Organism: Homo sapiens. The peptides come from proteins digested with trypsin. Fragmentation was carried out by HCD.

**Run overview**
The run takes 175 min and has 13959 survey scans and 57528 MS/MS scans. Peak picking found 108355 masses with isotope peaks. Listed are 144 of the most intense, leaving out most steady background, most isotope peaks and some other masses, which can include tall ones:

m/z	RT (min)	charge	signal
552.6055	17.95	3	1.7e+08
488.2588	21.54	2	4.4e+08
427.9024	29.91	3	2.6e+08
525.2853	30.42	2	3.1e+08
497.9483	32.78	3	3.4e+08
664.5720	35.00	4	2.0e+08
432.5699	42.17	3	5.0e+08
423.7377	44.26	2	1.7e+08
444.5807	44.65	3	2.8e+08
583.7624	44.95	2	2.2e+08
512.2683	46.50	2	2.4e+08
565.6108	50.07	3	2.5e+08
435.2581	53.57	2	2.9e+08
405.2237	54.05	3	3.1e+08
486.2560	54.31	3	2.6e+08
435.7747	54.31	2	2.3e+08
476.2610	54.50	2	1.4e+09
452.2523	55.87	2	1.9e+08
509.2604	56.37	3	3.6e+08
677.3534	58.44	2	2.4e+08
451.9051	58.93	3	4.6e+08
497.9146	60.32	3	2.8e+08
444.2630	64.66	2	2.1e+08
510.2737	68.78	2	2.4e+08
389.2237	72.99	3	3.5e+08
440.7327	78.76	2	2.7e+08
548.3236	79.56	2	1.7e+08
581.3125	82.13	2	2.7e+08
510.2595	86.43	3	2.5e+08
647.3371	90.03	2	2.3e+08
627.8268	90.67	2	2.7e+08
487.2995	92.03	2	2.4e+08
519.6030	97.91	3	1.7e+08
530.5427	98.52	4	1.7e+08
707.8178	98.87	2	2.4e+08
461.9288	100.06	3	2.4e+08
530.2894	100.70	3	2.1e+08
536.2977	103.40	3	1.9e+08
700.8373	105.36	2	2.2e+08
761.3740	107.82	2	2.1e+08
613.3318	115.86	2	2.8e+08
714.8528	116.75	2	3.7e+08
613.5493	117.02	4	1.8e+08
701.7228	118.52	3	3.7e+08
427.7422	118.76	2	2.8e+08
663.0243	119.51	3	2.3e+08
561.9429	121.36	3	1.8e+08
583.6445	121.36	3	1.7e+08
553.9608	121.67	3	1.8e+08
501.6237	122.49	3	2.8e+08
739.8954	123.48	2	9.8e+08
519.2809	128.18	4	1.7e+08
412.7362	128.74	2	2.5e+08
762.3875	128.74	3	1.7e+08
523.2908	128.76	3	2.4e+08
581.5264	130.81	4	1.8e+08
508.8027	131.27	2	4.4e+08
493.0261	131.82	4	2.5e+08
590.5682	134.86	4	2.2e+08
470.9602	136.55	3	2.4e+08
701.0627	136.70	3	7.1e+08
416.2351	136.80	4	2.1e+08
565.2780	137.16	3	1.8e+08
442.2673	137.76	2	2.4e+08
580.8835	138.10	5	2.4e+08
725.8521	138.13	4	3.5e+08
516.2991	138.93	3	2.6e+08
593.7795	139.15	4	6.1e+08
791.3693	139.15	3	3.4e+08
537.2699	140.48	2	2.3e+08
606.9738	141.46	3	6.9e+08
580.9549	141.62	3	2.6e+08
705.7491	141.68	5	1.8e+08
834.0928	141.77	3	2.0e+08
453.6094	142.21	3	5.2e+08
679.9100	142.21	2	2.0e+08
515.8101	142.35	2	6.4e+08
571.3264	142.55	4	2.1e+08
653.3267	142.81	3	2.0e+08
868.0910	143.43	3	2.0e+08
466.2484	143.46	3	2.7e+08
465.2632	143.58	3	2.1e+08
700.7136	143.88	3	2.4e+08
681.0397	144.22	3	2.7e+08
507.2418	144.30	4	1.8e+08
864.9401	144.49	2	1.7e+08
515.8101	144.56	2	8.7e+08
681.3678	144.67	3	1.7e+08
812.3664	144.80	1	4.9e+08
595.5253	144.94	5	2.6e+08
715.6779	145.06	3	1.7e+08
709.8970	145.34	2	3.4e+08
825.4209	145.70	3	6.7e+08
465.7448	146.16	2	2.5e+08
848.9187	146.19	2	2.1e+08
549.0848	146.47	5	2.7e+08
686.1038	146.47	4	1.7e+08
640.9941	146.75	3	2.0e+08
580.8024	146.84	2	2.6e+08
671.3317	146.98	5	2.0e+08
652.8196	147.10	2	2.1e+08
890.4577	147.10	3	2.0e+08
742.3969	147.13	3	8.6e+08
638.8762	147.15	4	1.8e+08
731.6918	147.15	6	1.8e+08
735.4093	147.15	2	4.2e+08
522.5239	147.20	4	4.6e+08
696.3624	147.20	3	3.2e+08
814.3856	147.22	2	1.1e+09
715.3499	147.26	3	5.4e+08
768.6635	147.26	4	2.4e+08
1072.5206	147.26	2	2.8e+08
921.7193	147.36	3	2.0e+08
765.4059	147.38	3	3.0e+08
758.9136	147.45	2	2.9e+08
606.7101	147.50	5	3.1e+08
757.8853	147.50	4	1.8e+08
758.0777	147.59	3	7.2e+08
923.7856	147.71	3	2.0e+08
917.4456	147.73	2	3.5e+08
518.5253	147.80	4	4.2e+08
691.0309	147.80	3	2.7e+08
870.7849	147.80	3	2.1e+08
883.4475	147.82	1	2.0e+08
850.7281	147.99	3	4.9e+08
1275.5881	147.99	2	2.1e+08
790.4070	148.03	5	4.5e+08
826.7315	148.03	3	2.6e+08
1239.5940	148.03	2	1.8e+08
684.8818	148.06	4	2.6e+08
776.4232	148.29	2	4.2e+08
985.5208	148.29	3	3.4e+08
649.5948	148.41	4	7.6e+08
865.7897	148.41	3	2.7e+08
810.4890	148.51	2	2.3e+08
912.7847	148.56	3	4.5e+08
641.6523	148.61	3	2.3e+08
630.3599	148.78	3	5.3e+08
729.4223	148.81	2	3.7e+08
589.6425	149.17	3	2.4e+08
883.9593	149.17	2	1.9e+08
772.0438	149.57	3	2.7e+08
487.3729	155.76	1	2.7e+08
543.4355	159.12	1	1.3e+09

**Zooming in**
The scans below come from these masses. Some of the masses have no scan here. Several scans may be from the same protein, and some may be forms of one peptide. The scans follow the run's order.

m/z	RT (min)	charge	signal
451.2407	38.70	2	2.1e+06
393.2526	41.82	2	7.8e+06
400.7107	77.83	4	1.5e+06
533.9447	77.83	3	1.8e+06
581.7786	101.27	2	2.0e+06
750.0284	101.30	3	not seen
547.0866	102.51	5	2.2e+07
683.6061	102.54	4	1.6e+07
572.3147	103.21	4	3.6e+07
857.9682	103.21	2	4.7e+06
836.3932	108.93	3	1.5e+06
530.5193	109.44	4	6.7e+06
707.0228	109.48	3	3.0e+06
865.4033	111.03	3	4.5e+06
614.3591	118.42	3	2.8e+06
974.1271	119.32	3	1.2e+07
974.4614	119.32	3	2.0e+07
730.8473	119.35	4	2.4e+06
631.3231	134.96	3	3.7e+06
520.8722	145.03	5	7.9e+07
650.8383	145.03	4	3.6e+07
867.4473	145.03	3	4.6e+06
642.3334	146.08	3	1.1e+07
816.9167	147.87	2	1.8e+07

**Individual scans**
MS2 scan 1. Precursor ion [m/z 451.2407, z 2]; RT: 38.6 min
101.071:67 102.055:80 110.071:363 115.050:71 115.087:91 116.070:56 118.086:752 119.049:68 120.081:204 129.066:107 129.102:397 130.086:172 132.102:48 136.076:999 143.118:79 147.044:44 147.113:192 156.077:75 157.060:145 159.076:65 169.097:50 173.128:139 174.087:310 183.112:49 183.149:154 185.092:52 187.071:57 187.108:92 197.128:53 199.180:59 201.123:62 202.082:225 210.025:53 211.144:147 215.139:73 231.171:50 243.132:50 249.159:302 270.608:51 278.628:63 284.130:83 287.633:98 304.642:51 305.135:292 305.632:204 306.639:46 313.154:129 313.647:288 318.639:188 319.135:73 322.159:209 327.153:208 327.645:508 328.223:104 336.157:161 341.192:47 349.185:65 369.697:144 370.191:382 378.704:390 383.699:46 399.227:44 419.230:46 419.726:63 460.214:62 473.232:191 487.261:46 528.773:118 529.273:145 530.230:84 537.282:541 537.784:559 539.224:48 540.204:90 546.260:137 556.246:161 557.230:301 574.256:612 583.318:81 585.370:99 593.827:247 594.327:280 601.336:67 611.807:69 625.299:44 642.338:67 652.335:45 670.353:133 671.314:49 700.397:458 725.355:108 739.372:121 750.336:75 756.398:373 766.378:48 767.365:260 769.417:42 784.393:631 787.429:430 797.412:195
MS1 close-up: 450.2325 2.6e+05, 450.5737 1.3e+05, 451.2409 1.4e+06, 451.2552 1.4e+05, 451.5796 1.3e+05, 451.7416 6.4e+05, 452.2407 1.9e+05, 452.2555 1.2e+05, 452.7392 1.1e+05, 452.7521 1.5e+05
Explained peaks: y1 +V at 118.09 | y2 +L at 231.17 | y3 +P at 328.22 | y5 +RT at 585.37 | y6 +D at 700.40 | y7 +S at 787.43 | b2 +NS at 202.08 | b5 +DRT at 574.26 | b5^2 at 287.63 | b6 +P at 671.31 | b6^2 at 336.16 | b7 +L at 784.39 | y7-H2O at 769.42 | b5-H2O at 556.25 | b5-NH3 at 557.23 | b5-H2O^2 at 278.63 | b6-H2O^2 at 327.15 | b6-NH3^2 at 327.65 | b7-H2O at 766.38 | b7-NH3 at 767.37 | b7-H2O^2 at 383.70 | a2 at 174.09 | a5 at 546.26 | a7 at 756.40 | internal SDRT at 460.21
Candidates, best first:
#1 NSDRTPLV - 98%

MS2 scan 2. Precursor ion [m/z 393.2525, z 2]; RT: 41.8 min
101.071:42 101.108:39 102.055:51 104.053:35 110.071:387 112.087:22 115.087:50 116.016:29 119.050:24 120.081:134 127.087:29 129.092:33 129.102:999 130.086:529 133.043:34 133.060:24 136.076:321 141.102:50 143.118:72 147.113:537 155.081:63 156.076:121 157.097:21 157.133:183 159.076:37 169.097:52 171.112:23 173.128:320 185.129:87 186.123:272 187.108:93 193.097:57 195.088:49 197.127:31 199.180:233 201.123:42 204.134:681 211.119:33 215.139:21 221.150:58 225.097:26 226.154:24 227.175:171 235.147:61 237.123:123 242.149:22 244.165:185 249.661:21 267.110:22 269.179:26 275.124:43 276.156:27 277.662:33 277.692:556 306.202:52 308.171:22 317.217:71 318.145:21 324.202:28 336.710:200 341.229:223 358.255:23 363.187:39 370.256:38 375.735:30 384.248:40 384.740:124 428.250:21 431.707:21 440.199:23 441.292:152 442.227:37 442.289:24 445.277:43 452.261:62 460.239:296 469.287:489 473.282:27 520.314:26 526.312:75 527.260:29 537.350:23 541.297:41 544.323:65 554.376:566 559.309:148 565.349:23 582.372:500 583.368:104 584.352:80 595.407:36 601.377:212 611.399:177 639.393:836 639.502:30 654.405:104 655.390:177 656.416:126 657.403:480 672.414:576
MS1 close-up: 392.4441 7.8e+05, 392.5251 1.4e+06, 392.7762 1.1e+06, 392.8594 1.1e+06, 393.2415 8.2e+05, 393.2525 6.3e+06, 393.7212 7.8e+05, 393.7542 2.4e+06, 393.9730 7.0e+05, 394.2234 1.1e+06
Explained peaks: y1 +K at 147.11 | y2 +G at 204.13 | y3 +I at 317.22 | y4 +Q at 445.28 | y5 +R at 601.38 | y6 +A at 672.41 | y6^2 at 336.71 | b2 +LA at 185.13 | b3 +R at 341.23 | b4 +Q at 469.29 | b4^2 at 235.15 | b5 +I at 582.37 | b6 +G at 639.39 | y1-H2O at 129.10 | y1-NH3 at 130.09 | y2-H2O at 186.12 | y2-NH3 at 187.11 | y4-NH3 at 428.25 | y5-NH3 at 584.35 | y6-NH3 at 655.39 | b3-NH3 at 324.20 | b4-NH3 at 452.26 | b5-NH3 at 565.35 | a2 at 157.13 | a4 at 441.29 | a5 at 554.38 | a6 at 611.40 | prec-H2O^2 at 384.25 | prec-NH3^2 at 384.74 | internal IG-CO at 143.12 | internal IG at 171.11 | internal QI at 242.15 | imm(Q) at 101.07 | imm(K) at 101.11 | imm(R-NH3) at 112.09
Candidates, best first:
#1 LARQIGK - 99%

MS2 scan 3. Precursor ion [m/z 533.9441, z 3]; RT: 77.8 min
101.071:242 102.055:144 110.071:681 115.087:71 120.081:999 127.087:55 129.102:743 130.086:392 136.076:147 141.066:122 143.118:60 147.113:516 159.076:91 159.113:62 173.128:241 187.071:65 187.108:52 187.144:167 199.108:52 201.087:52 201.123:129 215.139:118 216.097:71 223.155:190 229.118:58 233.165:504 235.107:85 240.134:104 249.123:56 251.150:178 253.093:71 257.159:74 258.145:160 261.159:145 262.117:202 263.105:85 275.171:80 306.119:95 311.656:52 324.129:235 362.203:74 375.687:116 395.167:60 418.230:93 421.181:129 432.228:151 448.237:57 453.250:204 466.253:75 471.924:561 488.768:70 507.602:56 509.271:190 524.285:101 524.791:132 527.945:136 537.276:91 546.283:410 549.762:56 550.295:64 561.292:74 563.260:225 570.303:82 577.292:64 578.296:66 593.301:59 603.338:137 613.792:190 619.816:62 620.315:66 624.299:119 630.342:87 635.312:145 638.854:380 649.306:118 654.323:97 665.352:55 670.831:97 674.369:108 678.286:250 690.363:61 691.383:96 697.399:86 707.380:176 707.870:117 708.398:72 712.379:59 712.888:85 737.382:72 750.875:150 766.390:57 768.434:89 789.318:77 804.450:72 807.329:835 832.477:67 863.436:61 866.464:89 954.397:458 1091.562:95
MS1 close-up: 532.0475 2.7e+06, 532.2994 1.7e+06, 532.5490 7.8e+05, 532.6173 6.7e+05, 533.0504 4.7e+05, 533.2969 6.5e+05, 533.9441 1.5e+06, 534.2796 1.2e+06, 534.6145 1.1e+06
Explained peaks: y1 +K at 147.11 | y2 +Q at 275.17 | y3 +S at 362.20 | y4 +F at 509.27 | y5 +D at 624.30 | y6 +L at 737.38 | y10^2 at 603.34 | y11^2 +A at 638.85 | y12^2 +H at 707.38 | y12^3 at 471.92 | b2 +AD at 187.07 | b3 +H at 324.13 | b4 +A at 395.17 | b6^2 +AR at 311.66 | b7^2 +Q at 375.69 | b8^2 +L at 432.23 | b9^2 +L at 488.77 | b10 +D at 1091.56 | b10^2 at 546.28 | b11^2 +F at 619.82 | y1-H2O at 129.10 | y1-NH3 at 130.09 | y2-H2O at 257.16 | y2-NH3 at 258.15 | y11-NH3^2 at 630.34 | b3-H2O at 306.12 | b10-H2O^2 at 537.28 | b12-H2O^2 at 654.32 | a2 at 159.08 | prec-H2O^3 at 527.95 | imm(Q) at 101.07 | imm(H) at 110.07 | imm(F) at 120.08 | b11^2+i at 620.32
Candidates, best first:
#1 ADHAARQLLDFSQK - 99%

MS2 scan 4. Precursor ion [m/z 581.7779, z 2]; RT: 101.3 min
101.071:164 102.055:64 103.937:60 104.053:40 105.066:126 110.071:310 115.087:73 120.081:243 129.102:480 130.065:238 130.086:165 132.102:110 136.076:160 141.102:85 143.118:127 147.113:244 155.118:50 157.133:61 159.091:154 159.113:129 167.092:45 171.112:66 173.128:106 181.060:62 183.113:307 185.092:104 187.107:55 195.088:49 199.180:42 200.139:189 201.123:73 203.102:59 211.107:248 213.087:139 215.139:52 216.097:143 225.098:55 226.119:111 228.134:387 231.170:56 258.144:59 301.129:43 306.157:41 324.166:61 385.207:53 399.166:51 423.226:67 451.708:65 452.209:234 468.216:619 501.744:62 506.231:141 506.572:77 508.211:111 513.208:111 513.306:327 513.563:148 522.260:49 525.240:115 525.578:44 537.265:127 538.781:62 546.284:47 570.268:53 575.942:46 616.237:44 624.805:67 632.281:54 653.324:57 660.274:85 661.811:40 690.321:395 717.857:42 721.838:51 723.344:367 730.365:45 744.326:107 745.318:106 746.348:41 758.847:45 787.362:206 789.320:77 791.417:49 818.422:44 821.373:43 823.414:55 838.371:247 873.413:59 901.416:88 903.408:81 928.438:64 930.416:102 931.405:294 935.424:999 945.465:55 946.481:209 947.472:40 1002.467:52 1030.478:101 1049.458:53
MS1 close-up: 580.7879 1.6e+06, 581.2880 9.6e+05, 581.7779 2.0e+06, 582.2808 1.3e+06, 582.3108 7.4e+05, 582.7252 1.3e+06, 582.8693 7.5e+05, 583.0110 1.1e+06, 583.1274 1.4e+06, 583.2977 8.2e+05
Explained peaks: y1 +K at 147.11 | y3 +FE at 423.23 | y4 +N at 537.27 | y5 +W at 723.34 | y6 +D at 838.37 | y7 +P at 935.42 | y7^2 at 468.22 | y8 +N at 1049.46 | y8^2 at 525.24 | b2 +IN at 228.13 | y1-H2O at 129.10 | y1-NH3 at 130.09 | y2-H2O at 258.14 | b2-NH3 at 211.11 | a2 at 200.14 | internal PDW at 399.17 | internal NPDW at 513.21 | internal PDWNF at 660.27 | internal PDWNFE at 789.32 | imm(E) at 102.06 | imm(F) at 120.08 | imm(W) at 159.09
Candidates, best first:
#1 INPDWNFEK - 99%

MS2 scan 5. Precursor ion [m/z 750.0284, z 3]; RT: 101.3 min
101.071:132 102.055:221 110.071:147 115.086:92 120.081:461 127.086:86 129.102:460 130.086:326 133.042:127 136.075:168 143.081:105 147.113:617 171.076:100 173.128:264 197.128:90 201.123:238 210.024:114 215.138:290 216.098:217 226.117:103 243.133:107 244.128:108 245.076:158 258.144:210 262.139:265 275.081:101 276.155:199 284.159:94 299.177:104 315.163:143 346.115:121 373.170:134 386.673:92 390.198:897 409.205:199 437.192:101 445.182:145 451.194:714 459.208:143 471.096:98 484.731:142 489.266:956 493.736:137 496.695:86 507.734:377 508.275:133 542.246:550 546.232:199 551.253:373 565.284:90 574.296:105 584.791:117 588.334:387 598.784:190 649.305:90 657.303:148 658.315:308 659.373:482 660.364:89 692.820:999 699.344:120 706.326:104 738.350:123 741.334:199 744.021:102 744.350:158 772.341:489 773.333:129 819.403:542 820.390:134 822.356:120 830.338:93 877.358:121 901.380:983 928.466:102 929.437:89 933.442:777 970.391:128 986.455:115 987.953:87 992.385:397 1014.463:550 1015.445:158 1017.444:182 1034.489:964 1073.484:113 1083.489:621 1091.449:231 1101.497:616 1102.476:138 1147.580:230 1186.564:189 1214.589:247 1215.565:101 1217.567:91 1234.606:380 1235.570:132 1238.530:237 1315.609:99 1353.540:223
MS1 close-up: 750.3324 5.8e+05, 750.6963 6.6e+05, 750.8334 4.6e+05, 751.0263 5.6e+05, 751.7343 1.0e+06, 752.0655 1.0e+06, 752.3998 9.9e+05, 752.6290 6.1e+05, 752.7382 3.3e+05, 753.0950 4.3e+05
Explained peaks: y1 +K at 147.11 | y2 +E at 276.16 | y3 +N at 390.20 | y4 +V at 489.27 | y5 +V at 588.33 | y6 +A at 659.37 | y7 +C(+57.02) at 819.40 | y8 +N at 933.44 | y9 +T at 1034.49 | y10 +L at 1147.58 | y10^2 at 574.30 | y11 +S at 1234.61 | b2 +AA at 143.08 | b3 +R at 299.18 | b4 +C(+57.02) at 459.21 | b6 +PT at 657.30 | b7 +D at 772.34 | b7^2 at 386.67 | b8 +E at 901.38 | b8^2 at 451.19 | b9 +L at 1014.46 | b9^2 at 507.73 | b10 +S at 1101.50 | b10^2 at 551.25 | b11 +L at 1214.59 | b12^2 +T at 658.32 | y1-H2O at 129.10 | y1-NH3 at 130.09 | y2-H2O at 258.14 | y3-NH3 at 373.17 | y10-H2O^2 at 565.28 | y11-NH3 at 1217.57 | b10-H2O at 1083.49 | b10-H2O^2 at 542.25 | b11-H2O^2 at 598.78 | b12-H2O^2 at 649.31 | b13-H2O^2 at 706.33 | b15-NH3^2 at 822.36 | a2 at 115.09 | prec-H2O^3 at 744.02 | prec-NH3^3 at 744.35 | internal LS-CO at 173.13 | internal LT-H2O at 197.13 | internal LS at 201.12 | internal LT at 215.14 | internal TN at 216.10 | internal EL at 243.13 | internal DE at 245.08 | internal NC(+57.02) at 275.08 | internal NC(+57.02)A at 346.12 | internal NC(+57.02)AV at 445.18 | imm(E) at 102.06 | imm(C(cam)) at 133.04
Candidates, best first:
#1 AARC(+57.02)PTDELSLTNC(+57.02)AVVNEK - 99%

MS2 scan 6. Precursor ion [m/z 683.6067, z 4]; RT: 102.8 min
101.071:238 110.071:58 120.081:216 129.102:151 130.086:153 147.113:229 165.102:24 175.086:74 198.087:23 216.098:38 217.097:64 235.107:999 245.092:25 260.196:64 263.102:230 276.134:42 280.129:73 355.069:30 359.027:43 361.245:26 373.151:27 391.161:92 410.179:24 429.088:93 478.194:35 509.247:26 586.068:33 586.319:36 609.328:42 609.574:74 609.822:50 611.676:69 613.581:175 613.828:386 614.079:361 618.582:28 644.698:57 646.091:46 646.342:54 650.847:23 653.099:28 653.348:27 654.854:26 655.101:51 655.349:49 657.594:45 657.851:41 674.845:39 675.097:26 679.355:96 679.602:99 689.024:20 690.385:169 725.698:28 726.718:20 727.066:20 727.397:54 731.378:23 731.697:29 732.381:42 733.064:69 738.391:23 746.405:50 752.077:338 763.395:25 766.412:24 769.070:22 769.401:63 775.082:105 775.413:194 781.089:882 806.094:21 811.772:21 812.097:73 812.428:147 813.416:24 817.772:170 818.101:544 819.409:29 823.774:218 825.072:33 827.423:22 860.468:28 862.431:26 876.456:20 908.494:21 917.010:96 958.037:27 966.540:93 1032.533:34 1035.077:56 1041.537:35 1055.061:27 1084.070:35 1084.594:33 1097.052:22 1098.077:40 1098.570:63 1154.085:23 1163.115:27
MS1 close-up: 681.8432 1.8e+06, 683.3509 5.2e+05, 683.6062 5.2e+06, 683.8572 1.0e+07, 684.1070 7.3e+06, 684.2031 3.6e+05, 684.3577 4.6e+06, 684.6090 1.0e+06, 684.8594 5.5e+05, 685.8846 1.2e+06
Explained peaks: y1 +K at 147.11 | y2 +L at 260.20 | y3 +T at 361.25 | y14^2 at 860.47 | y15^2 +I at 917.01 | y15^3 at 611.68 | y16^2 +V at 966.54 | y16^3 at 644.70 | y17^2 +H at 1035.08 | y17^3 at 690.39 | y18^3 +Q at 733.06 | y19^3 +G at 752.08 | y20^3 +S at 781.09 | y20^4 at 586.07 | y21^3 +Q at 823.77 | y22^4 +F at 654.85 | b2 +DF at 263.10 | b3 +Q at 391.16 | b4 +S at 478.19 | b22^3 at 862.43 | y1-H2O at 129.10 | y1-NH3 at 130.09 | y15-NH3^2 at 908.49 | y16-NH3^2 at 958.04 | b2-H2O at 245.09 | b3-H2O at 373.15 | a2 at 235.11 | prec-NH3^4 at 679.36 | internal QS-H2O at 198.09 | internal QS at 216.10 | internal FQ at 276.13 | internal SGQH at 410.18 | imm(Q) at 101.07 | imm(H) at 110.07 | imm(F) at 120.08 | y20^4+i at 586.32 | y22^4+i at 655.10 | y22^4+2i at 655.35 | prec-NH3^4+i at 679.60
Candidates, best first:
#1 DFQSGQHVIVRTSPNHRYTFTLK - 99%

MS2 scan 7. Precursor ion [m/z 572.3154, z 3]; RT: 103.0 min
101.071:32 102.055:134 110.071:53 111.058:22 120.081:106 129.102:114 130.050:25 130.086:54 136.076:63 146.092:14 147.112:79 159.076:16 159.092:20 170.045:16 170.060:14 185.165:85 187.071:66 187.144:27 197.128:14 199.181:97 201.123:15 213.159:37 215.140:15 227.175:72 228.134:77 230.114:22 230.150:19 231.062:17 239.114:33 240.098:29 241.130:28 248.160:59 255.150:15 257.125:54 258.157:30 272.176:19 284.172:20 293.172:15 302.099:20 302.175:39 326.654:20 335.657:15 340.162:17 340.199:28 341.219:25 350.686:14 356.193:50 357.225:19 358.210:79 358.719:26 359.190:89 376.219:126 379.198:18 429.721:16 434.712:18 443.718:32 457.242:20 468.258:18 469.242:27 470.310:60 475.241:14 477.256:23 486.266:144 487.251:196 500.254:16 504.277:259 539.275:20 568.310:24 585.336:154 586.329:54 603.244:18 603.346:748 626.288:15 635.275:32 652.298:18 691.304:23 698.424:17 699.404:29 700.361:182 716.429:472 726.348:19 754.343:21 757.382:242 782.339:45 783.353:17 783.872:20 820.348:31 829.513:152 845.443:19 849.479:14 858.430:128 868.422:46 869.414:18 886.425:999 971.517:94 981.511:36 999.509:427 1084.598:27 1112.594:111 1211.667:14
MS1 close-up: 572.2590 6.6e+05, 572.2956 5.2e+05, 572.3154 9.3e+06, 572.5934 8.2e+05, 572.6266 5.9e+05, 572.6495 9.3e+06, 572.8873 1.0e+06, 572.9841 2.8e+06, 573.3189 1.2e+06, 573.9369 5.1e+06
Explained peaks: y1 +K at 147.11 | y2 +T at 248.16 | y3 +Q at 376.22 | y4 +Q at 504.28 | y5 +V at 603.35 | y5^2 at 302.18 | y6 +L at 716.43 | y6^2 at 358.72 | y7 +L at 829.51 | b2 +TR at 258.16 | b3 +V at 357.23 | b4 +L at 470.31 | b5 +D at 585.34 | b5^2 at 293.17 | b6 +D at 700.36 | b6^2 at 350.69 | b7 +G at 757.38 | b7^2 at 379.20 | b8 +E at 886.43 | b8^2 at 443.72 | b9 +L at 999.51 | b9^2 at 500.25 | b10 +L at 1112.59 | b11 +V at 1211.67 | y1-H2O at 129.10 | y1-NH3 at 130.09 | y2-H2O at 230.15 | y3-H2O at 358.21 | y3-NH3 at 359.19 | y4-H2O at 486.27 | y4-NH3 at 487.25 | y6-H2O at 698.42 | y6-NH3 at 699.40 | b2-NH3 at 241.13 | b3-NH3 at 340.20 | b5-NH3 at 568.31 | b8-H2O at 868.42 | b8-H2O^2 at 434.71 | b9-H2O at 981.51 | a8 at 858.43 | a9 at 971.52 | a10 at 1084.60 | internal GE-CO at 159.08 | internal VL-CO at 185.17 | internal GE at 187.07 | internal LL-CO at 199.18 | internal VL at 213.16 | internal LL at 227.18 | internal VQ at 228.13 | internal QT at 230.11 | internal DD at 231.06 | internal QQ at 257.13 | internal DGE at 302.10 | internal LVQ at 341.22 | internal VQQ at 356.19 | internal VQQT at 457.24 | imm(Q) at 101.07 | imm(E) at 102.06
Candidates, best first:
#1 TRVLDDGELLVQQTK - 99%

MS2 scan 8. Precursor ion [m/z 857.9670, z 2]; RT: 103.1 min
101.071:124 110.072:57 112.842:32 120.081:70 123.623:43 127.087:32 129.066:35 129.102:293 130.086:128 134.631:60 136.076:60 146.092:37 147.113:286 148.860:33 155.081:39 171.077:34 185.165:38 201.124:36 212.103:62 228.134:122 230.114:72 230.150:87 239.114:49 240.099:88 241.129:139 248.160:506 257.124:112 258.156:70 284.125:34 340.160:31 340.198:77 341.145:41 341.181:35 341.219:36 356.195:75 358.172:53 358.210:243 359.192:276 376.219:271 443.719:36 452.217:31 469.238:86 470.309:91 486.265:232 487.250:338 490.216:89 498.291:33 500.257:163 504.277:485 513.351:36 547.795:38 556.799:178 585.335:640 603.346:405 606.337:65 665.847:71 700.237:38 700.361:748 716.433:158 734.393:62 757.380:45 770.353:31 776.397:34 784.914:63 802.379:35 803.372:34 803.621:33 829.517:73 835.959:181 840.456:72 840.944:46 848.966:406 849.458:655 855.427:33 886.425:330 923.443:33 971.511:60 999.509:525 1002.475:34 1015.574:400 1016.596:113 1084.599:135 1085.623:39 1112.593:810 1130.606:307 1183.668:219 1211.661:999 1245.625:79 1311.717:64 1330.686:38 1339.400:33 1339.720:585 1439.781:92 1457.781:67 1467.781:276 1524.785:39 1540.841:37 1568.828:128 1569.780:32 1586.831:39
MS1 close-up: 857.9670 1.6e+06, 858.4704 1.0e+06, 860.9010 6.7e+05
The same neutral mass as scan 7, in a different charge state and at about the same time. Recurring here: scan 7's b11, y1, y2, y3, y4, y5, y6 and y7.
Explained peaks: y1 +K at 147.11 | y2 +T at 248.16 | y3 +Q at 376.22 | y4 +Q at 504.28 | y5 +V at 603.35 | y6 +L at 716.43 | y7 +L at 829.52 | y9 +GE at 1015.57 | y10 +D at 1130.61 | y11 +D at 1245.63 | y13 +VL at 1457.78 | b2 +TR at 258.16 | b4 +VL at 470.31 | b5 +D at 585.34 | b6 +D at 700.36 | b7 +G at 757.38 | b8 +E at 886.43 | b8^2 at 443.72 | b9 +L at 999.51 | b9^2 at 500.26 | b10 +L at 1112.59 | b10^2 at 556.80 | b11 +V at 1211.66 | b11^2 at 606.34 | b12 +Q at 1339.72 | b13 +Q at 1467.78 | b13^2 at 734.39 | b14 +T at 1568.83 | b14^2 at 784.91 | y1-H2O at 129.10 | y1-NH3 at 130.09 | y2-H2O at 230.15 | y3-H2O at 358.21 | y3-NH3 at 359.19 | y4-H2O at 486.27 | y4-NH3 at 487.25 | y13-H2O at 1439.78 | b2-NH3 at 241.13 | b3-NH3 at 340.20 | b10-H2O^2 at 547.80 | b14-NH3^2 at 776.40 | a9 at 971.51 | a10 at 1084.60 | a11 at 1183.67 | a12 at 1311.72 | prec-H2O^2 at 848.97 | prec-NH3^2 at 849.46 | internal QT-H2O at 212.10 | internal VQ at 228.13 | internal QT at 230.11 | internal QQ at 257.12 | internal QQT-H2O at 340.16 | internal LVQ at 341.22 | internal VQQ at 356.20 | internal QQT at 358.17 | imm(Q) at 101.07
Candidates, best first:
#1 TRVLDDGELLVQQTK - 99%

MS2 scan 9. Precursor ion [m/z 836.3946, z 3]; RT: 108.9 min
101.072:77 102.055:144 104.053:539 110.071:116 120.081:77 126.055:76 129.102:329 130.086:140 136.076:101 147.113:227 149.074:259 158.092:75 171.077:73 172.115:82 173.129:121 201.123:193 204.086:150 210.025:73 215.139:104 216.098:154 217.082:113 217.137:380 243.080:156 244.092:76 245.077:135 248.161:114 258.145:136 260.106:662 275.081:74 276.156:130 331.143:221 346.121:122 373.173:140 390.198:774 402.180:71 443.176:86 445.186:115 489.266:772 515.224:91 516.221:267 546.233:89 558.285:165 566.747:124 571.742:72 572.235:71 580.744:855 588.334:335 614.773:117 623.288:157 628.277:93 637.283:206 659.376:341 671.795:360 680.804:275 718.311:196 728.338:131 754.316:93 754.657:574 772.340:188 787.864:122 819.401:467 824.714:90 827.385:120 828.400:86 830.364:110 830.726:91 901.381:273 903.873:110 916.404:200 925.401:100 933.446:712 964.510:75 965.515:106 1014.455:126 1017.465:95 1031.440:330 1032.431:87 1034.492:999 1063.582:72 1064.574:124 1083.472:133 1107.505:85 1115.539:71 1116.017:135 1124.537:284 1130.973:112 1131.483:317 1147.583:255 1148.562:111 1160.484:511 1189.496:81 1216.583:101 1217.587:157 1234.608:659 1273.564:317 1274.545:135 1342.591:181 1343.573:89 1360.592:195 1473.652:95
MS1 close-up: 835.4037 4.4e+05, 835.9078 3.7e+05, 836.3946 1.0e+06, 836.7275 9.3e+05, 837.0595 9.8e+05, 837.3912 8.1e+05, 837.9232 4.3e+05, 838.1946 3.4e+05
Compared with scan 5, this peptide measures about 259.10 Da heavier. The peaks in common include that scan's y4, y5, y6, y7, y8, y9, y10 and y11. Shifted by that mass: that scan's b2 to 402.18 (b4 here), b3 to 558.29 (b5 here), b4 to 718.31 (b6 here), b6 to 916.40 (b8 here), b7 to 1031.44 (b9 here).
Explained peaks: y1 +K at 147.11 | y2 +E at 276.16 | y3 +N at 390.20 | y4 +V at 489.27 | y5 +V at 588.33 | y6 +A at 659.38 | y7 +C(+57.02) at 819.40 | y8 +N at 933.45 | y9 +T at 1034.49 | y10 +L at 1147.58 | y11 +S at 1234.61 | y20^2 at 1124.54 | b2 +MQ at 260.11 | b3 +A at 331.14 | b4 +A at 402.18 | b5 +R at 558.29 | b6 +C(+57.02) at 718.31 | b8 +PT at 916.40 | b9 +D at 1031.44 | b9^2 at 516.22 | b10 +E at 1160.48 | b10^2 at 580.74 | b11 +L at 1273.56 | b11^2 at 637.28 | b12 +S at 1360.59 | b12^2 at 680.80 | b14^2 +LT at 787.86 | y1-H2O at 129.10 | y1-NH3 at 130.09 | y2-H2O at 258.15 | y3-NH3 at 373.17 | y9-NH3 at 1017.47 | y11-NH3 at 1217.59 | y20-H2O^2 at 1115.54 | y20-NH3^2 at 1116.02 | b2-NH3 at 243.08 | b10-H2O^2 at 571.74 | b10-NH3^2 at 572.24 | b11-H2O^2 at 628.28 | b12-H2O at 1342.59 | b12-NH3 at 1343.57 | b12-H2O^2 at 671.80 | b13-H2O^2 at 728.34 | b20-H2O^2 at 1107.51 | prec-NH3^3 at 830.73 | internal LS-CO at 173.13 | internal LS at 201.12 | internal LT at 215.14 | internal TN at 216.10 | internal TD at 217.08 | internal NE at 244.09 | internal DE at 245.08 | internal NC(+57.02) at 275.08 | internal NC(+57.02)A at 346.12 | internal PTDE at 443.18 | internal NC(+57.02)AV at 445.19 | imm(Q) at 101.07 | imm(E) at 102.06 | imm(M) at 104.05
Candidates, best first:
#1 MQAARC(+57.02)PTDELSLTNC(+57.02)AVVNEK - 99%

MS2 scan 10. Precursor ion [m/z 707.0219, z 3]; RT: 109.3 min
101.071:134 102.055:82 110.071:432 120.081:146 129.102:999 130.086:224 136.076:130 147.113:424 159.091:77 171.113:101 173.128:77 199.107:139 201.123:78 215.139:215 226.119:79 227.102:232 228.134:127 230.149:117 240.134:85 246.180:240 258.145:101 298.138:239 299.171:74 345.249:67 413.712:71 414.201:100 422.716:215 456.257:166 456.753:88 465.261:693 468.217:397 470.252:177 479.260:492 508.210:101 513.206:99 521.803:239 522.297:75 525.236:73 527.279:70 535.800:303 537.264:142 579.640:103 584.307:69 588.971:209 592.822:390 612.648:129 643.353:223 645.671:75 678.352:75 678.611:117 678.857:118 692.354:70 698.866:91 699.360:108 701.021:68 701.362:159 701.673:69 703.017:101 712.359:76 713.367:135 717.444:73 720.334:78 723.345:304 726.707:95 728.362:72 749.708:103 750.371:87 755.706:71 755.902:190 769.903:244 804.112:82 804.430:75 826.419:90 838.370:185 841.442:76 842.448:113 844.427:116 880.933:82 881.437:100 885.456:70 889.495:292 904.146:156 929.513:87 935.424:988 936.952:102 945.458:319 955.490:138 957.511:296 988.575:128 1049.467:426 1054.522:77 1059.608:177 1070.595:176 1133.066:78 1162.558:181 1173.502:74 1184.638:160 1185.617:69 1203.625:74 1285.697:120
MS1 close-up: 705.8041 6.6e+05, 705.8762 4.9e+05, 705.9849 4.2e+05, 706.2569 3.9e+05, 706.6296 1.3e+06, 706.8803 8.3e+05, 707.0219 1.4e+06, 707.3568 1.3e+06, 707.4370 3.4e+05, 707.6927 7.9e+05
Relative to scan 4, the neutral mass is about 956.50 Da heavier. Recurring here: scan 4's y1, y4, y5, y6, y7, y7^2, y8 and y8^2. Shifted by that mass: that scan's b2 to 1184.64 (b10 here).
Explained peaks: y1 +K at 147.11 | y4 +NFE at 537.26 | y5 +W at 723.35 | y6 +D at 838.37 | y7 +P at 935.42 | y7^2 at 468.22 | y8 +N at 1049.47 | y8^2 at 525.24 | y9 +I at 1162.56 | y14^2 at 880.93 | y15^2 +E at 945.46 | b2 +TK at 230.15 | b7 at 844.43 | b7^2 at 422.72 | b8 +I at 957.51 | b8^2 at 479.26 | b9 +I at 1070.60 | b9^2 at 535.80 | b10 +N at 1184.64 | b10^2 at 592.82 | b12^2 +PD at 698.87 | y1-H2O at 129.10 | y1-NH3 at 130.09 | y2-H2O at 258.15 | y15-NH3^2 at 936.95 | b7-H2O at 826.42 | b7-H2O^2 at 413.71 | b7-NH3^2 at 414.20 | b8-H2O^2 at 470.25 | b10-NH3^2 at 584.31 | a8 at 929.51 | prec-H2O^3 at 701.02 | internal SI-CO at 173.13 | internal SI at 201.12 | internal IN at 228.13 | internal NPDW at 513.21 | imm(Q) at 101.07 | imm(E) at 102.06 | imm(F) at 120.08 | imm(W) at 159.09 | y14^2+i at 881.44
Candidates, best first:
#1 TKENRQSIINPDWNFEK - 99%
Probable co-eluting peptide: IGQDYKGRVSVPTHPEAVGDASLTVVK [z=4] - b2 at 171.11 | y2 at 246.18 | b3 at 299.17 | y3 at 345.25 | y7 at 717.44 | y9 at 889.50 | y11 at 1059.61 | y13 at 1285.70

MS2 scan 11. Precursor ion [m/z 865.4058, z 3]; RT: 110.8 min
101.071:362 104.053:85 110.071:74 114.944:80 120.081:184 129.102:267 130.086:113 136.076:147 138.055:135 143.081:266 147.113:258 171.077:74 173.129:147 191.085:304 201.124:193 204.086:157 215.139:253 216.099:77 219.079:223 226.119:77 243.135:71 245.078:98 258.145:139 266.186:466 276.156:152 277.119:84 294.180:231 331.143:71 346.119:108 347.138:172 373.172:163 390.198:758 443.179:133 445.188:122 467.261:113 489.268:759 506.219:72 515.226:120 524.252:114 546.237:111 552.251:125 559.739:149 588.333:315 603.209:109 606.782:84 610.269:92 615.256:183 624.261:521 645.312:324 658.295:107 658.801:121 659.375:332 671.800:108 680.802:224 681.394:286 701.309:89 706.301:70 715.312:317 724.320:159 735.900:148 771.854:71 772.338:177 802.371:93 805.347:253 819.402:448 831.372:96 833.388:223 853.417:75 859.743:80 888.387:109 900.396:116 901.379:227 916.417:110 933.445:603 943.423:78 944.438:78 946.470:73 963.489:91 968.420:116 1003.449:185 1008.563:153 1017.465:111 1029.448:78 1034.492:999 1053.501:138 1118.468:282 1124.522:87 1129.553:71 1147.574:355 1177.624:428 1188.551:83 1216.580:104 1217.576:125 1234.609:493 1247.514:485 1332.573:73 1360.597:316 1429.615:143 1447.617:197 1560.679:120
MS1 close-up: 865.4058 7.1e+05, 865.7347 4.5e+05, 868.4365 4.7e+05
Compared with scan 9, the neutral mass is about 87.03 Da heavier. Shared peaks include scan 9's y4, y5, y6, y7, y8, y9, y10 and y11. Shifted by that mass: that scan's b2 to 347.14 (b3 here), b5 to 645.31 (b6 here), b6 to 805.35 (b7 here), b8 to 1003.45 (b9 here), b9 to 1118.47 (b10 here).
Explained peaks: y1 +K at 147.11 | y2 +E at 276.16 | y3 +N at 390.20 | y4 +V at 489.27 | y5 +V at 588.33 | y6 +A at 659.38 | y7 +C(+57.02) at 819.40 | y8 +N at 933.45 | y9 +T at 1034.49 | y10 +L at 1147.57 | y11 +S at 1234.61 | y18^2 at 1053.50 | b2 +SM at 219.08 | b3 +Q at 347.14 | b6 +AAR at 645.31 | b7 +C(+57.02) at 805.35 | b9 +PT at 1003.45 | b10 +D at 1118.47 | b10^2 at 559.74 | b11 +E at 1247.51 | b11^2 at 624.26 | b12 +L at 1360.60 | b12^2 at 680.80 | b13 +S at 1447.62 | b13^2 at 724.32 | b17^2 at 968.42 | y1-H2O at 129.10 | y1-NH3 at 130.09 | y2-H2O at 258.15 | y3-NH3 at 373.17 | y7-NH3 at 802.37 | y8-NH3 at 916.42 | y9-NH3 at 1017.47 | y11-NH3 at 1217.58 | b11-H2O^2 at 615.26 | b12-H2O^2 at 671.80 | b13-H2O at 1429.62 | b13-H2O^2 at 715.31 | b14-H2O^2 at 771.85 | a2 at 191.09 | internal AA at 143.08 | internal LS-CO at 173.13 | internal LS at 201.12 | internal LT at 215.14 | internal TN at 216.10 | internal EL at 243.14 | internal DE at 245.08 | internal MQA at 331.14 | internal NC(+57.02)A at 346.12 | internal PTDE at 443.18 | internal NC(+57.02)AV at 445.19 | imm(Q) at 101.07 | imm(M) at 104.05
Candidates, best first:
#1 SMQAARC(+57.02)PTDELSLTNC(+57.02)AVVNEK - 99%

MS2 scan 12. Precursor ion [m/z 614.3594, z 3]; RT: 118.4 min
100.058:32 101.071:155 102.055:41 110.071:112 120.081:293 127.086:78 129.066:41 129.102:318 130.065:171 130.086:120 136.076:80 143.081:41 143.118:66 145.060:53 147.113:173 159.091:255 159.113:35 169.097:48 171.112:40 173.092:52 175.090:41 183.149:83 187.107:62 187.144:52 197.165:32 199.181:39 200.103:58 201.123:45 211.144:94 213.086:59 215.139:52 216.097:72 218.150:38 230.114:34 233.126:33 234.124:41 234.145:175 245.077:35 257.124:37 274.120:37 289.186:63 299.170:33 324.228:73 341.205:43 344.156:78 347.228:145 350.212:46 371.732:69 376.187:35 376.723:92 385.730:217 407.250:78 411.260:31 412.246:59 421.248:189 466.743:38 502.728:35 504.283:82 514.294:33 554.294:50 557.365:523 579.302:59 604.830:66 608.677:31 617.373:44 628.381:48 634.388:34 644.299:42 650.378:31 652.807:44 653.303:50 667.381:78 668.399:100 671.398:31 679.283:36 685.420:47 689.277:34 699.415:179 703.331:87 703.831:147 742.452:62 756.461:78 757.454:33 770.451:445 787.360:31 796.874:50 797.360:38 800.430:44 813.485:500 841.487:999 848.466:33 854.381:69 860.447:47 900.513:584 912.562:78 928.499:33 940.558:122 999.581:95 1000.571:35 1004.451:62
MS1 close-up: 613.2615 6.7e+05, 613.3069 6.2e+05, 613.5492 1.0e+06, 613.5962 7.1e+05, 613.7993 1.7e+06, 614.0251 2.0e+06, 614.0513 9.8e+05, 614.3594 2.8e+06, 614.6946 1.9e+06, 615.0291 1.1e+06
Explained peaks: y1 +K at 147.11 | y2 +S at 234.15 | y3 +L at 347.23 | y5 +PI at 557.37 | y6 +Q at 685.42 | y7 +A at 756.46 | y8 +G at 813.49 | y8^2 at 407.25 | y9 +S at 900.51 | y10 +V at 999.58 | b6 at 628.38 | b7 +A at 699.42 | b7^2 at 350.21 | b8 +A at 770.45 | b8^2 at 385.73 | b9 +A at 841.49 | b9^2 at 421.25 | b10 +V at 940.56 | b11^2 +S at 514.29 | y1-NH3 at 130.09 | y6-NH3 at 668.40 | b7-H2O^2 at 341.21 | b8-H2O^2 at 376.72 | b9-H2O^2 at 412.25 | a2 at 129.10 | a8 at 742.45 | a10 at 912.56 | internal GA at 129.07 | internal AA at 143.08 | internal AV-CO at 143.12 | internal SG at 145.06 | internal VS-CO at 159.11 | internal VS-H2O at 169.10 | internal AV at 171.11 | internal TA at 173.09 | internal PI-CO at 183.15 | internal VS at 187.11 | internal TL-CO at 187.14 | internal AQ at 200.10 | internal LS at 201.12 | internal PI at 211.14 | internal TL at 215.14 | internal SGA at 216.10 | internal GAQ at 257.12 | internal PIL at 324.23 | internal SGAQ at 344.16 | internal PILS at 411.26 | imm(Q) at 101.07
Candidates, best first:
#1 GVRTLTAAAVSGAQPILSK with an M+1 precursor - 99%

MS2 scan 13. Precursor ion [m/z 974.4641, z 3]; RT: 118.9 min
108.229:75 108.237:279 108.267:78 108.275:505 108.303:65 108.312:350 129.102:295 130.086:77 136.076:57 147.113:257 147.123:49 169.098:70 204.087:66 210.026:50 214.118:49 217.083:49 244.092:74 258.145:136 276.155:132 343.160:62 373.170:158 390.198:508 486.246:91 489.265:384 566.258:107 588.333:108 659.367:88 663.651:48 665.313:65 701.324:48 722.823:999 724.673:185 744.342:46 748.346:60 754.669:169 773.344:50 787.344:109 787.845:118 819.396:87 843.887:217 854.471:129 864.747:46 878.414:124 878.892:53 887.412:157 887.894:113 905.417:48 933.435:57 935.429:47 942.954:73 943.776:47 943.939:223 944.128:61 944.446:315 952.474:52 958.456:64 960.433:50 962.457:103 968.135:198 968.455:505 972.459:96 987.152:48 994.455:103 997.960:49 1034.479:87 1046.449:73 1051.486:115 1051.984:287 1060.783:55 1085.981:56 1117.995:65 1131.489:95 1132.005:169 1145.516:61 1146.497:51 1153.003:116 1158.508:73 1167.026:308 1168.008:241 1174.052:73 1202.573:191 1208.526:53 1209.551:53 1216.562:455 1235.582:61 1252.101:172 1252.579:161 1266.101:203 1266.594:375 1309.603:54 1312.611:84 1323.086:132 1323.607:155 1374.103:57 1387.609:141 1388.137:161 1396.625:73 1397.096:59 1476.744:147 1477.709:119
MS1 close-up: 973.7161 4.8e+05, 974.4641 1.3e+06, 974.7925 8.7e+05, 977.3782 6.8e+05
Explained peaks: no ion series assigned
Candidates, best first: no confident match

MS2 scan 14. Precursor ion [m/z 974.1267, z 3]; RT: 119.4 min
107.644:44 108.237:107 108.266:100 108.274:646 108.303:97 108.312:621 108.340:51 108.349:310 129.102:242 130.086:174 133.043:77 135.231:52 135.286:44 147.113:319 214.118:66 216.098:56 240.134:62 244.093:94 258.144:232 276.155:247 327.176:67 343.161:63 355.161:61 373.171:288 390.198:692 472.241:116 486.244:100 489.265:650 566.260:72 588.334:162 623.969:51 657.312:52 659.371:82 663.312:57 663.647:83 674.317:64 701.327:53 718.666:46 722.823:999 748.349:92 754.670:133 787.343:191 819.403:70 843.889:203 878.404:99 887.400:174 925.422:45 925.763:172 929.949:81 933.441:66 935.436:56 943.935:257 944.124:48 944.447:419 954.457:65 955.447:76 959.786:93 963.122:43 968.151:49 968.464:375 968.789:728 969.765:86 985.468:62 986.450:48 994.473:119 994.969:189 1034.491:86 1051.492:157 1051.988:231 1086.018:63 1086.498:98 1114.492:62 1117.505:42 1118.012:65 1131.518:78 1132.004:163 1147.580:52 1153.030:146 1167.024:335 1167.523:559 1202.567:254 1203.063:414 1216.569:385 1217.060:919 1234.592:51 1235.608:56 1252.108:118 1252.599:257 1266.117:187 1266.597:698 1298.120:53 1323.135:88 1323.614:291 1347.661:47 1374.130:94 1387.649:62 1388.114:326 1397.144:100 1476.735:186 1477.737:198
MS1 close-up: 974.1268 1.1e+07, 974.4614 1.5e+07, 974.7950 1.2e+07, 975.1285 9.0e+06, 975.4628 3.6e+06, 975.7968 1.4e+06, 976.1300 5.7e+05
Against scan 11, this peptide measures about 326.16 Da heavier. Shared peaks include scan 11's y4, y5, y6, y7, y8, y9, y10 and y11. Moved by the same mass, divided by the ion's charge: scan 11's b7 to 1131.52 (b10 here), b10^2 to 722.82 (b13^2 here), b11^2 to 787.34 (b14^2 here), b12^2 to 843.89 (b15^2 here), b13^2 to 887.40 (b16^2 here).
Explained peaks: y1 +K at 147.11 | y2 +E at 276.16 | y3 +N at 390.20 | y4 +V at 489.27 | y5 +V at 588.33 | y6 +A at 659.37 | y7 +C(+57.02) at 819.40 | y8 +N at 933.44 | y9 +T at 1034.49 | y10 +L at 1147.58 | y11 +S at 1234.59 | y13 +EL at 1476.74 | b3 +(+42.01)-AGR at 327.18 | b9^2 at 486.24 | b10 +C(+57.02) at 1131.52 | b10^2 at 566.26 | b13^2 +PTD at 722.82 | b14^2 +E at 787.34 | b15^2 +L at 843.89 | b16^2 +S at 887.40 | b17^2 +L at 943.94 | b18^2 +T at 994.47 | b19^2 +N at 1051.49 | b21^2 +C(+57.02)A at 1167.02 | b22^2 +V at 1216.57 | b25^2 +VNE at 1387.65 | y1-H2O at 129.10 | y1-NH3 at 130.09 | y2-H2O at 258.14 | y3-NH3 at 373.17 | y4-NH3 at 472.24 | b9-NH3 at 954.46 | b10-NH3 at 1114.49 | b16-H2O^2 at 878.40 | b17-NH3^2 at 935.44 | b18-H2O^2 at 985.47 | prec-NH3^3 at 968.46 | internal VN at 214.12 | internal TN at 216.10 | internal NE at 244.09 | internal VNE at 343.16 | imm(C(cam)) at 133.04 | b18^2+i at 994.97 | b19^2+i at 1051.99 | b21^2+i at 1167.52 | b22^2+i at 1217.06 | y13+i at 1477.74
Candidates, best first:
#1 (+42.01)-AGRSMQAARC(+57.02)PTDELSLTNC(+57.02)AVVNEK - 99%

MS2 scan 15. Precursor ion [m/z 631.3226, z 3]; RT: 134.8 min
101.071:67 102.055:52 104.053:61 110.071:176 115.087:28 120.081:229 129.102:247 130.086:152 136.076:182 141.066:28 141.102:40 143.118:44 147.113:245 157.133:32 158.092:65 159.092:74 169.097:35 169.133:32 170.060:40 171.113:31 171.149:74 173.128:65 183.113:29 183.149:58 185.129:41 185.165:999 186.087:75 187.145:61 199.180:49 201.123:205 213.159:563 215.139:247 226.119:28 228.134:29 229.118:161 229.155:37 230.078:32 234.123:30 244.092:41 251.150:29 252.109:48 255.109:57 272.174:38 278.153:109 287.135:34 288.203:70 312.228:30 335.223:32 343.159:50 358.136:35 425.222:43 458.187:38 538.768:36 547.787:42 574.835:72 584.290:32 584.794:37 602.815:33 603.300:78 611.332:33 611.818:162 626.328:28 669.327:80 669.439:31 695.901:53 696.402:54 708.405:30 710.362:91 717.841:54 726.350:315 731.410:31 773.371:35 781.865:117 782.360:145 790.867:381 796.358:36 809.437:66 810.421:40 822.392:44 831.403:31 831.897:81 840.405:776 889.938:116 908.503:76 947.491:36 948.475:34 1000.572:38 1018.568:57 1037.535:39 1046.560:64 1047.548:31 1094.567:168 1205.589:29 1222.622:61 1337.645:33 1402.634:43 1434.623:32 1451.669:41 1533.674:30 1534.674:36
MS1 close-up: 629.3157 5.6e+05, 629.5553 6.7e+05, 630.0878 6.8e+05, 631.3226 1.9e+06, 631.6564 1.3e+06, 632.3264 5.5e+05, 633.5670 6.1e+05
Explained peaks: y1 +K at 147.11 | y2 +M at 278.15 | y3 +F at 425.22 | y5 +RE at 710.36 | y6 +V at 809.44 | y7 +V at 908.50 | y8 +E at 1037.54 | y9 +G at 1094.57 | y9^2 at 547.79 | y10 +Q at 1222.62 | y10^2 at 611.82 | y11 +D at 1337.65 | y11^2 at 669.33 | y12^2 +N at 726.35 | y13^2 +E at 790.87 | y14^2 +V at 840.41 | y15^2 +V at 889.94 | b2 +LV at 213.16 | b3 +V at 312.23 | y1-H2O at 129.10 | y1-NH3 at 130.09 | y10-NH3 at 1205.59 | y10-H2O^2 at 602.82 | y10-NH3^2 at 603.30 | y12-NH3^2 at 717.84 | y13-H2O^2 at 781.87 | y13-NH3^2 at 782.36 | y14-H2O^2 at 831.40 | y14-NH3^2 at 831.90 | a2 at 185.17 | internal QG-CO at 158.09 | internal QG at 186.09 | internal VE-CO at 201.12 | internal VE at 229.12 | internal ND at 230.08 | internal EN at 244.09 | internal VEN at 343.16 | internal NDQ at 358.14 | internal VEND at 458.19 | imm(Q) at 101.07 | imm(E) at 102.06 | imm(M) at 104.05 | imm(F) at 120.08
Candidates, best first:
#1 LVVENDQGEVVREFMK - 99%

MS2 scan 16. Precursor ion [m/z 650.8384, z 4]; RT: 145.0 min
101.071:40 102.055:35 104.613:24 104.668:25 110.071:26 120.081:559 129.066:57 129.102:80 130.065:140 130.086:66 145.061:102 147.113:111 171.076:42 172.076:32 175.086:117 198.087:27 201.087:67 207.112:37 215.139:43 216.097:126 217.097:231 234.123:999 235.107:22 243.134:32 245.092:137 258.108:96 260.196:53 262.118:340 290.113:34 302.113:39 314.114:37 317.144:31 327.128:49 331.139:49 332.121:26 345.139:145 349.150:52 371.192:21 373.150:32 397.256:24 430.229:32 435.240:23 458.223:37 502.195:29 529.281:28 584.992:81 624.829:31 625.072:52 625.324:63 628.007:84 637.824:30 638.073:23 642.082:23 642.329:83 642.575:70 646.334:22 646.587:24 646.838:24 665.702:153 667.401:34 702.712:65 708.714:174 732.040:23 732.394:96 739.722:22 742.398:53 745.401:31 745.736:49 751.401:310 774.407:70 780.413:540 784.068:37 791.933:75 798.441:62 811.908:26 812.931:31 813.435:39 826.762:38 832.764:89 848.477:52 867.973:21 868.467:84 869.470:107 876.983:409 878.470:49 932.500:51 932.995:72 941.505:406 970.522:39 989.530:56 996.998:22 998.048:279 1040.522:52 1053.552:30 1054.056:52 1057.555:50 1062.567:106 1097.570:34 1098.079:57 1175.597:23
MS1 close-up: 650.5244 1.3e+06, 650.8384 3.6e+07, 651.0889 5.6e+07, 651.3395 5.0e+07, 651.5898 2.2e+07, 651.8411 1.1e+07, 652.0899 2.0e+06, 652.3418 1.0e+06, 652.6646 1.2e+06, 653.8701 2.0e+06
Explained peaks: y1 +K at 147.11 | y2 +I at 260.20 | y3 +H at 397.26 | y5 +NR at 667.40 | y6 +M at 798.44 | y7 +A at 869.47 | y7^2 at 435.24 | y8 +T at 970.52 | y9 +S at 1057.56 | y9^2 at 529.28 | y13^2 at 742.40 | y14^2 +V at 791.93 | y15^2 +L at 848.48 | y16^2 +G at 876.98 | y16^3 at 584.99 | y17^2 +E at 941.51 | y17^3 at 628.01 | y18^2 +L at 998.05 | y18^3 at 665.70 | y19^2 +E at 1062.57 | y19^3 at 708.71 | y20^2 +A at 1098.08 | y20^3 at 732.39 | y21^3 +G at 751.40 | y22^3 +S at 780.41 | b2 +NF at 262.12 | b3 +S at 349.15 | y1-H2O at 129.10 | y1-NH3 at 130.09 | y9-NH3 at 1040.52 | y16-H2O^2 at 867.97 | y16-NH3^2 at 868.47 | y17-H2O^2 at 932.50 | y17-NH3^2 at 933.00 | y18-NH3^2 at 989.53 | y19-NH3^2 at 1054.06 | b2-NH3 at 245.09 | b3-H2O at 331.14 | b3-NH3 at 332.12 | a2 at 234.12 | prec-H2O^4 at 646.33 | prec-NH3^4 at 646.59 | internal GA at 129.07 | internal SG at 145.06 | internal QS-H2O at 198.09 | internal AE at 201.09 | internal FS-CO at 207.11 | internal EL-CO at 215.14 | internal QS at 216.10 | internal FS-H2O at 217.10 | internal FS at 235.11 | internal EL at 243.13 | internal GAE at 258.11 | internal QST at 317.14 | internal SGAE at 345.14 | internal GAEL at 371.19 | imm(Q) at 101.07 | imm(E) at 102.06 | imm(H) at 110.07 | imm(F) at 120.08 | prec-NH3^4+i at 646.84
Candidates, best first:
#1 NFSGAELEGLVRAAQSTAMNRHIK - 99%

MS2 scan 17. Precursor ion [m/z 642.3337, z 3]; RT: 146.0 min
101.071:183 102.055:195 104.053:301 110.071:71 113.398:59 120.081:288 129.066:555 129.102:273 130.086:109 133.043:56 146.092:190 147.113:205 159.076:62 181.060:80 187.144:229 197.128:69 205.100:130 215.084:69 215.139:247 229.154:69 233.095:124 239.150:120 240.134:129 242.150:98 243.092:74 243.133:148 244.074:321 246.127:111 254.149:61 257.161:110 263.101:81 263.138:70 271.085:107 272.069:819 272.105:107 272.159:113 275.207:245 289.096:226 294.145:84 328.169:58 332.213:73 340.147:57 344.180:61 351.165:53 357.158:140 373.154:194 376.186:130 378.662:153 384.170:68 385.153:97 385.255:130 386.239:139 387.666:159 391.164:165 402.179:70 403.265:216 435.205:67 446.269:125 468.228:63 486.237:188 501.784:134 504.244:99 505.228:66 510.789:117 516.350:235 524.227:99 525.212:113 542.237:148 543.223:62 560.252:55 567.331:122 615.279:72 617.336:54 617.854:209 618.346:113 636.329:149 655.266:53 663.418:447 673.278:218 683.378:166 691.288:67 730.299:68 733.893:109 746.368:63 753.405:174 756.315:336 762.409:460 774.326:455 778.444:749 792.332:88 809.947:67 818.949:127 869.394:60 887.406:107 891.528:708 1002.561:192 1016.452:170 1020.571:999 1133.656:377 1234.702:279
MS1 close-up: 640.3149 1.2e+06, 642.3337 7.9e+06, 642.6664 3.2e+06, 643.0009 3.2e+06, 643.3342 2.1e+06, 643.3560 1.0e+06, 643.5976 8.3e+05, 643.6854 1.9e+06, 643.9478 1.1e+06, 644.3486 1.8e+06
Explained peaks: y1 +K at 147.11 | y2 +K at 275.21 | y3 +Q at 403.27 | y4 +L at 516.35 | y5 +F at 663.42 | y5^2 at 332.21 | y6 +D at 778.44 | y7 +I at 891.53 | y7^2 at 446.27 | y8 +E at 1020.57 | y8^2 at 510.79 | y9 +I at 1133.66 | y9^2 at 567.33 | y10 +T at 1234.70 | y10^2 at 617.85 | y11^2 +M at 683.38 | y12^2 +T at 733.89 | y13^2 +G at 762.41 | y14^2 +I at 818.95 | b2 +QC(+57.02) at 289.10 | b3 +I at 402.18 | b5 +GT at 560.25 | b6 +M at 691.29 | b7 +T at 792.33 | y1-H2O at 129.10 | y1-NH3 at 130.09 | y3-H2O at 385.26 | y3-NH3 at 386.24 | y8-H2O at 1002.56 | y8-H2O^2 at 501.78 | y13-H2O^2 at 753.41 | y14-H2O^2 at 809.95 | b2-H2O at 271.09 | b2-NH3 at 272.07 | b3-H2O at 384.17 | b3-NH3 at 385.15 | b5-H2O at 542.24 | b5-NH3 at 543.22 | b6-H2O at 673.28 | b7-H2O at 774.33 | b8-H2O at 887.41 | b9-H2O at 1016.45 | a1 at 101.07 | prec-H2O^3 at 636.33 | internal GT at 159.08 | internal TI-CO at 187.14 | internal TI-H2O at 197.13 | internal TM-CO at 205.10 | internal TM-H2O at 215.08 | internal TI at 215.14 | internal TM at 233.10 | internal LQ at 242.15 | internal IE at 243.13 | internal IGT-H2O at 254.15 | internal QK at 257.16 | internal DF at 263.10 | internal IGT at 272.16 | internal TIE at 344.18 | internal IDF at 376.19 | internal GTMT at 391.16 | internal DFLQ at 504.24 | internal EIDF at 505.23 | imm(E) at 102.06 | imm(M) at 104.05 | imm(F) at 120.08 | imm(C(cam)) at 133.04
Candidates, best first:
#1 QC(+57.02)IGTMTIEIDFLQKK - 99%

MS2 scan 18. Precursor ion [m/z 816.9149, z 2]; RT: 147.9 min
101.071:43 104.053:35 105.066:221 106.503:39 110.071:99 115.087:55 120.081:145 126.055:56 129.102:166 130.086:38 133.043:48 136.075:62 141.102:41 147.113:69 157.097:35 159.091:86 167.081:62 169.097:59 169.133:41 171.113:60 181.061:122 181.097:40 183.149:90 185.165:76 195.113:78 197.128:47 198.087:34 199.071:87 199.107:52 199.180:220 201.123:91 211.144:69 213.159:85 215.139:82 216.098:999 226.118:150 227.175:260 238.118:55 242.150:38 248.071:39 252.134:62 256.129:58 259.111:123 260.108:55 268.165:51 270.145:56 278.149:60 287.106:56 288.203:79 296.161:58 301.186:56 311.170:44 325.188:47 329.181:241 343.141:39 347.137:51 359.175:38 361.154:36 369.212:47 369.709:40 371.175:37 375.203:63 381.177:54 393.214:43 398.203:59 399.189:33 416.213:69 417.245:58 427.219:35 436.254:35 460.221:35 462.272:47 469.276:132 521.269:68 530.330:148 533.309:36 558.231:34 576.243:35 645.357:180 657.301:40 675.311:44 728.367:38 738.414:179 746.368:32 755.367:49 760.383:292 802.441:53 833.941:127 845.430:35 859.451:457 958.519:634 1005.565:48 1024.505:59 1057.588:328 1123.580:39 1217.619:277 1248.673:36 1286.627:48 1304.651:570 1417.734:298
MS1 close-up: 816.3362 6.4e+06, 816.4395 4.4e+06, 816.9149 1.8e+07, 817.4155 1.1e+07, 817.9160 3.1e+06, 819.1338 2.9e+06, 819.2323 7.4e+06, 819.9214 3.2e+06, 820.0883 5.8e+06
Explained peaks: y2 +RL at 288.20 | y3 +E at 417.25 | y4 +I at 530.33 | y5 +D at 645.36 | y6 +D at 760.38 | y7 +V at 859.45 | y8 +V at 958.52 | y9 +V at 1057.59 | y10 +C(+57.02) at 1217.62 | y11 +S at 1304.65 | y12 +L at 1417.73 | b2 +SQ at 216.10 | b3 +L at 329.18 | b4 +S at 416.21 | b5 +C(+57.02) at 576.24 | b6 +V at 675.31 | b2-H2O at 198.09 | b2-NH3 at 199.07 | b3-H2O at 311.17 | b4-H2O at 398.20 | b4-NH3 at 399.19 | b5-H2O at 558.23 | b6-H2O at 657.30 | a3 at 301.19 | internal LS at 201.12 | internal QL at 242.15 | internal SC(+57.02) at 248.07 | internal C(+57.02)V at 260.11 | internal LSC(+57.02)-H2O at 343.14 | internal SC(+57.02)V at 347.14 | internal C(+57.02)VV at 359.18 | internal LSC(+57.02) at 361.15 | internal LSC(+57.02)V at 460.22 | imm(Q) at 101.07 | imm(C(cam)) at 133.04
Candidates, best first:
#1 SQLSC(+57.02)VVVDDIERL - 99%

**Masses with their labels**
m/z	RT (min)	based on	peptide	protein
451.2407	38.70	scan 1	NSDRTPLV	NSF
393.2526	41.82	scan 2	LARQIGK	NSF
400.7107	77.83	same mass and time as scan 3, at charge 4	ADHAARQLLDFSQK	XPO1
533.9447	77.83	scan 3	ADHAARQLLDFSQK	XPO1
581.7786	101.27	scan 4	INPDWNFEK	NSF
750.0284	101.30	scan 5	AARC(+57.02)PTDELSLTNC(+57.02)AVVNEK	NSF
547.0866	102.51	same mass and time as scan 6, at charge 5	DFQSGQHVIVRTSPNHRYTFTLK	NSF
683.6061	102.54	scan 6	DFQSGQHVIVRTSPNHRYTFTLK	NSF
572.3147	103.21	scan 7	TRVLDDGELLVQQTK	NSF
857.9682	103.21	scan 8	TRVLDDGELLVQQTK	NSF
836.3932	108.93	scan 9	MQAARC(+57.02)PTDELSLTNC(+57.02)AVVNEK	NSF
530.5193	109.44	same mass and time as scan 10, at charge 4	TKENRQSIINPDWNFEK	NSF
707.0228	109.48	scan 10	TKENRQSIINPDWNFEK	NSF
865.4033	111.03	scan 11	SMQAARC(+57.02)PTDELSLTNC(+57.02)AVVNEK	NSF
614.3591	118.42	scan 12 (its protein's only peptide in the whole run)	GVRTLTAAAVSGAQPILSK with an M+1 precursor	PLIN3 (rests on one peptide)
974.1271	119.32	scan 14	(+42.01)-AGRSMQAARC(+57.02)PTDELSLTNC(+57.02)AVVNEK	NSF
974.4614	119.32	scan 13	unlabelled	-
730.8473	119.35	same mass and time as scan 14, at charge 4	(+42.01)-AGRSMQAARC(+57.02)PTDELSLTNC(+57.02)AVVNEK	NSF
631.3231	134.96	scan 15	LVVENDQGEVVREFMK	XPO1
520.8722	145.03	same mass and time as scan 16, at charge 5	NFSGAELEGLVRAAQSTAMNRHIK	NSF
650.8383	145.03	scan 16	NFSGAELEGLVRAAQSTAMNRHIK	NSF
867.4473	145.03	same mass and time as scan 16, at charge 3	NFSGAELEGLVRAAQSTAMNRHIK	NSF
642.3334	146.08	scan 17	QC(+57.02)IGTMTIEIDFLQKK	NSF
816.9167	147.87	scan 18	SQLSC(+57.02)VVVDDIERL	NSF

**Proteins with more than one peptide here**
- Scans 1, 2, 4, 5, 6, 7, 8, 9, 10, 11, 14, 16, 17 and 18: 13 peptides of Vesicle-fusing ATPase (NSF, P46459). These scans cover residues 2-50, 90-105, 201-217, 269-275, 435-458, 515-537 and 595-608 of its 744 residues.
- Scans 3 and 15: 2 peptides of Exportin-1 (XPO1, O14980). These scans cover residues 9-22 and 431-446 of its 1071 residues.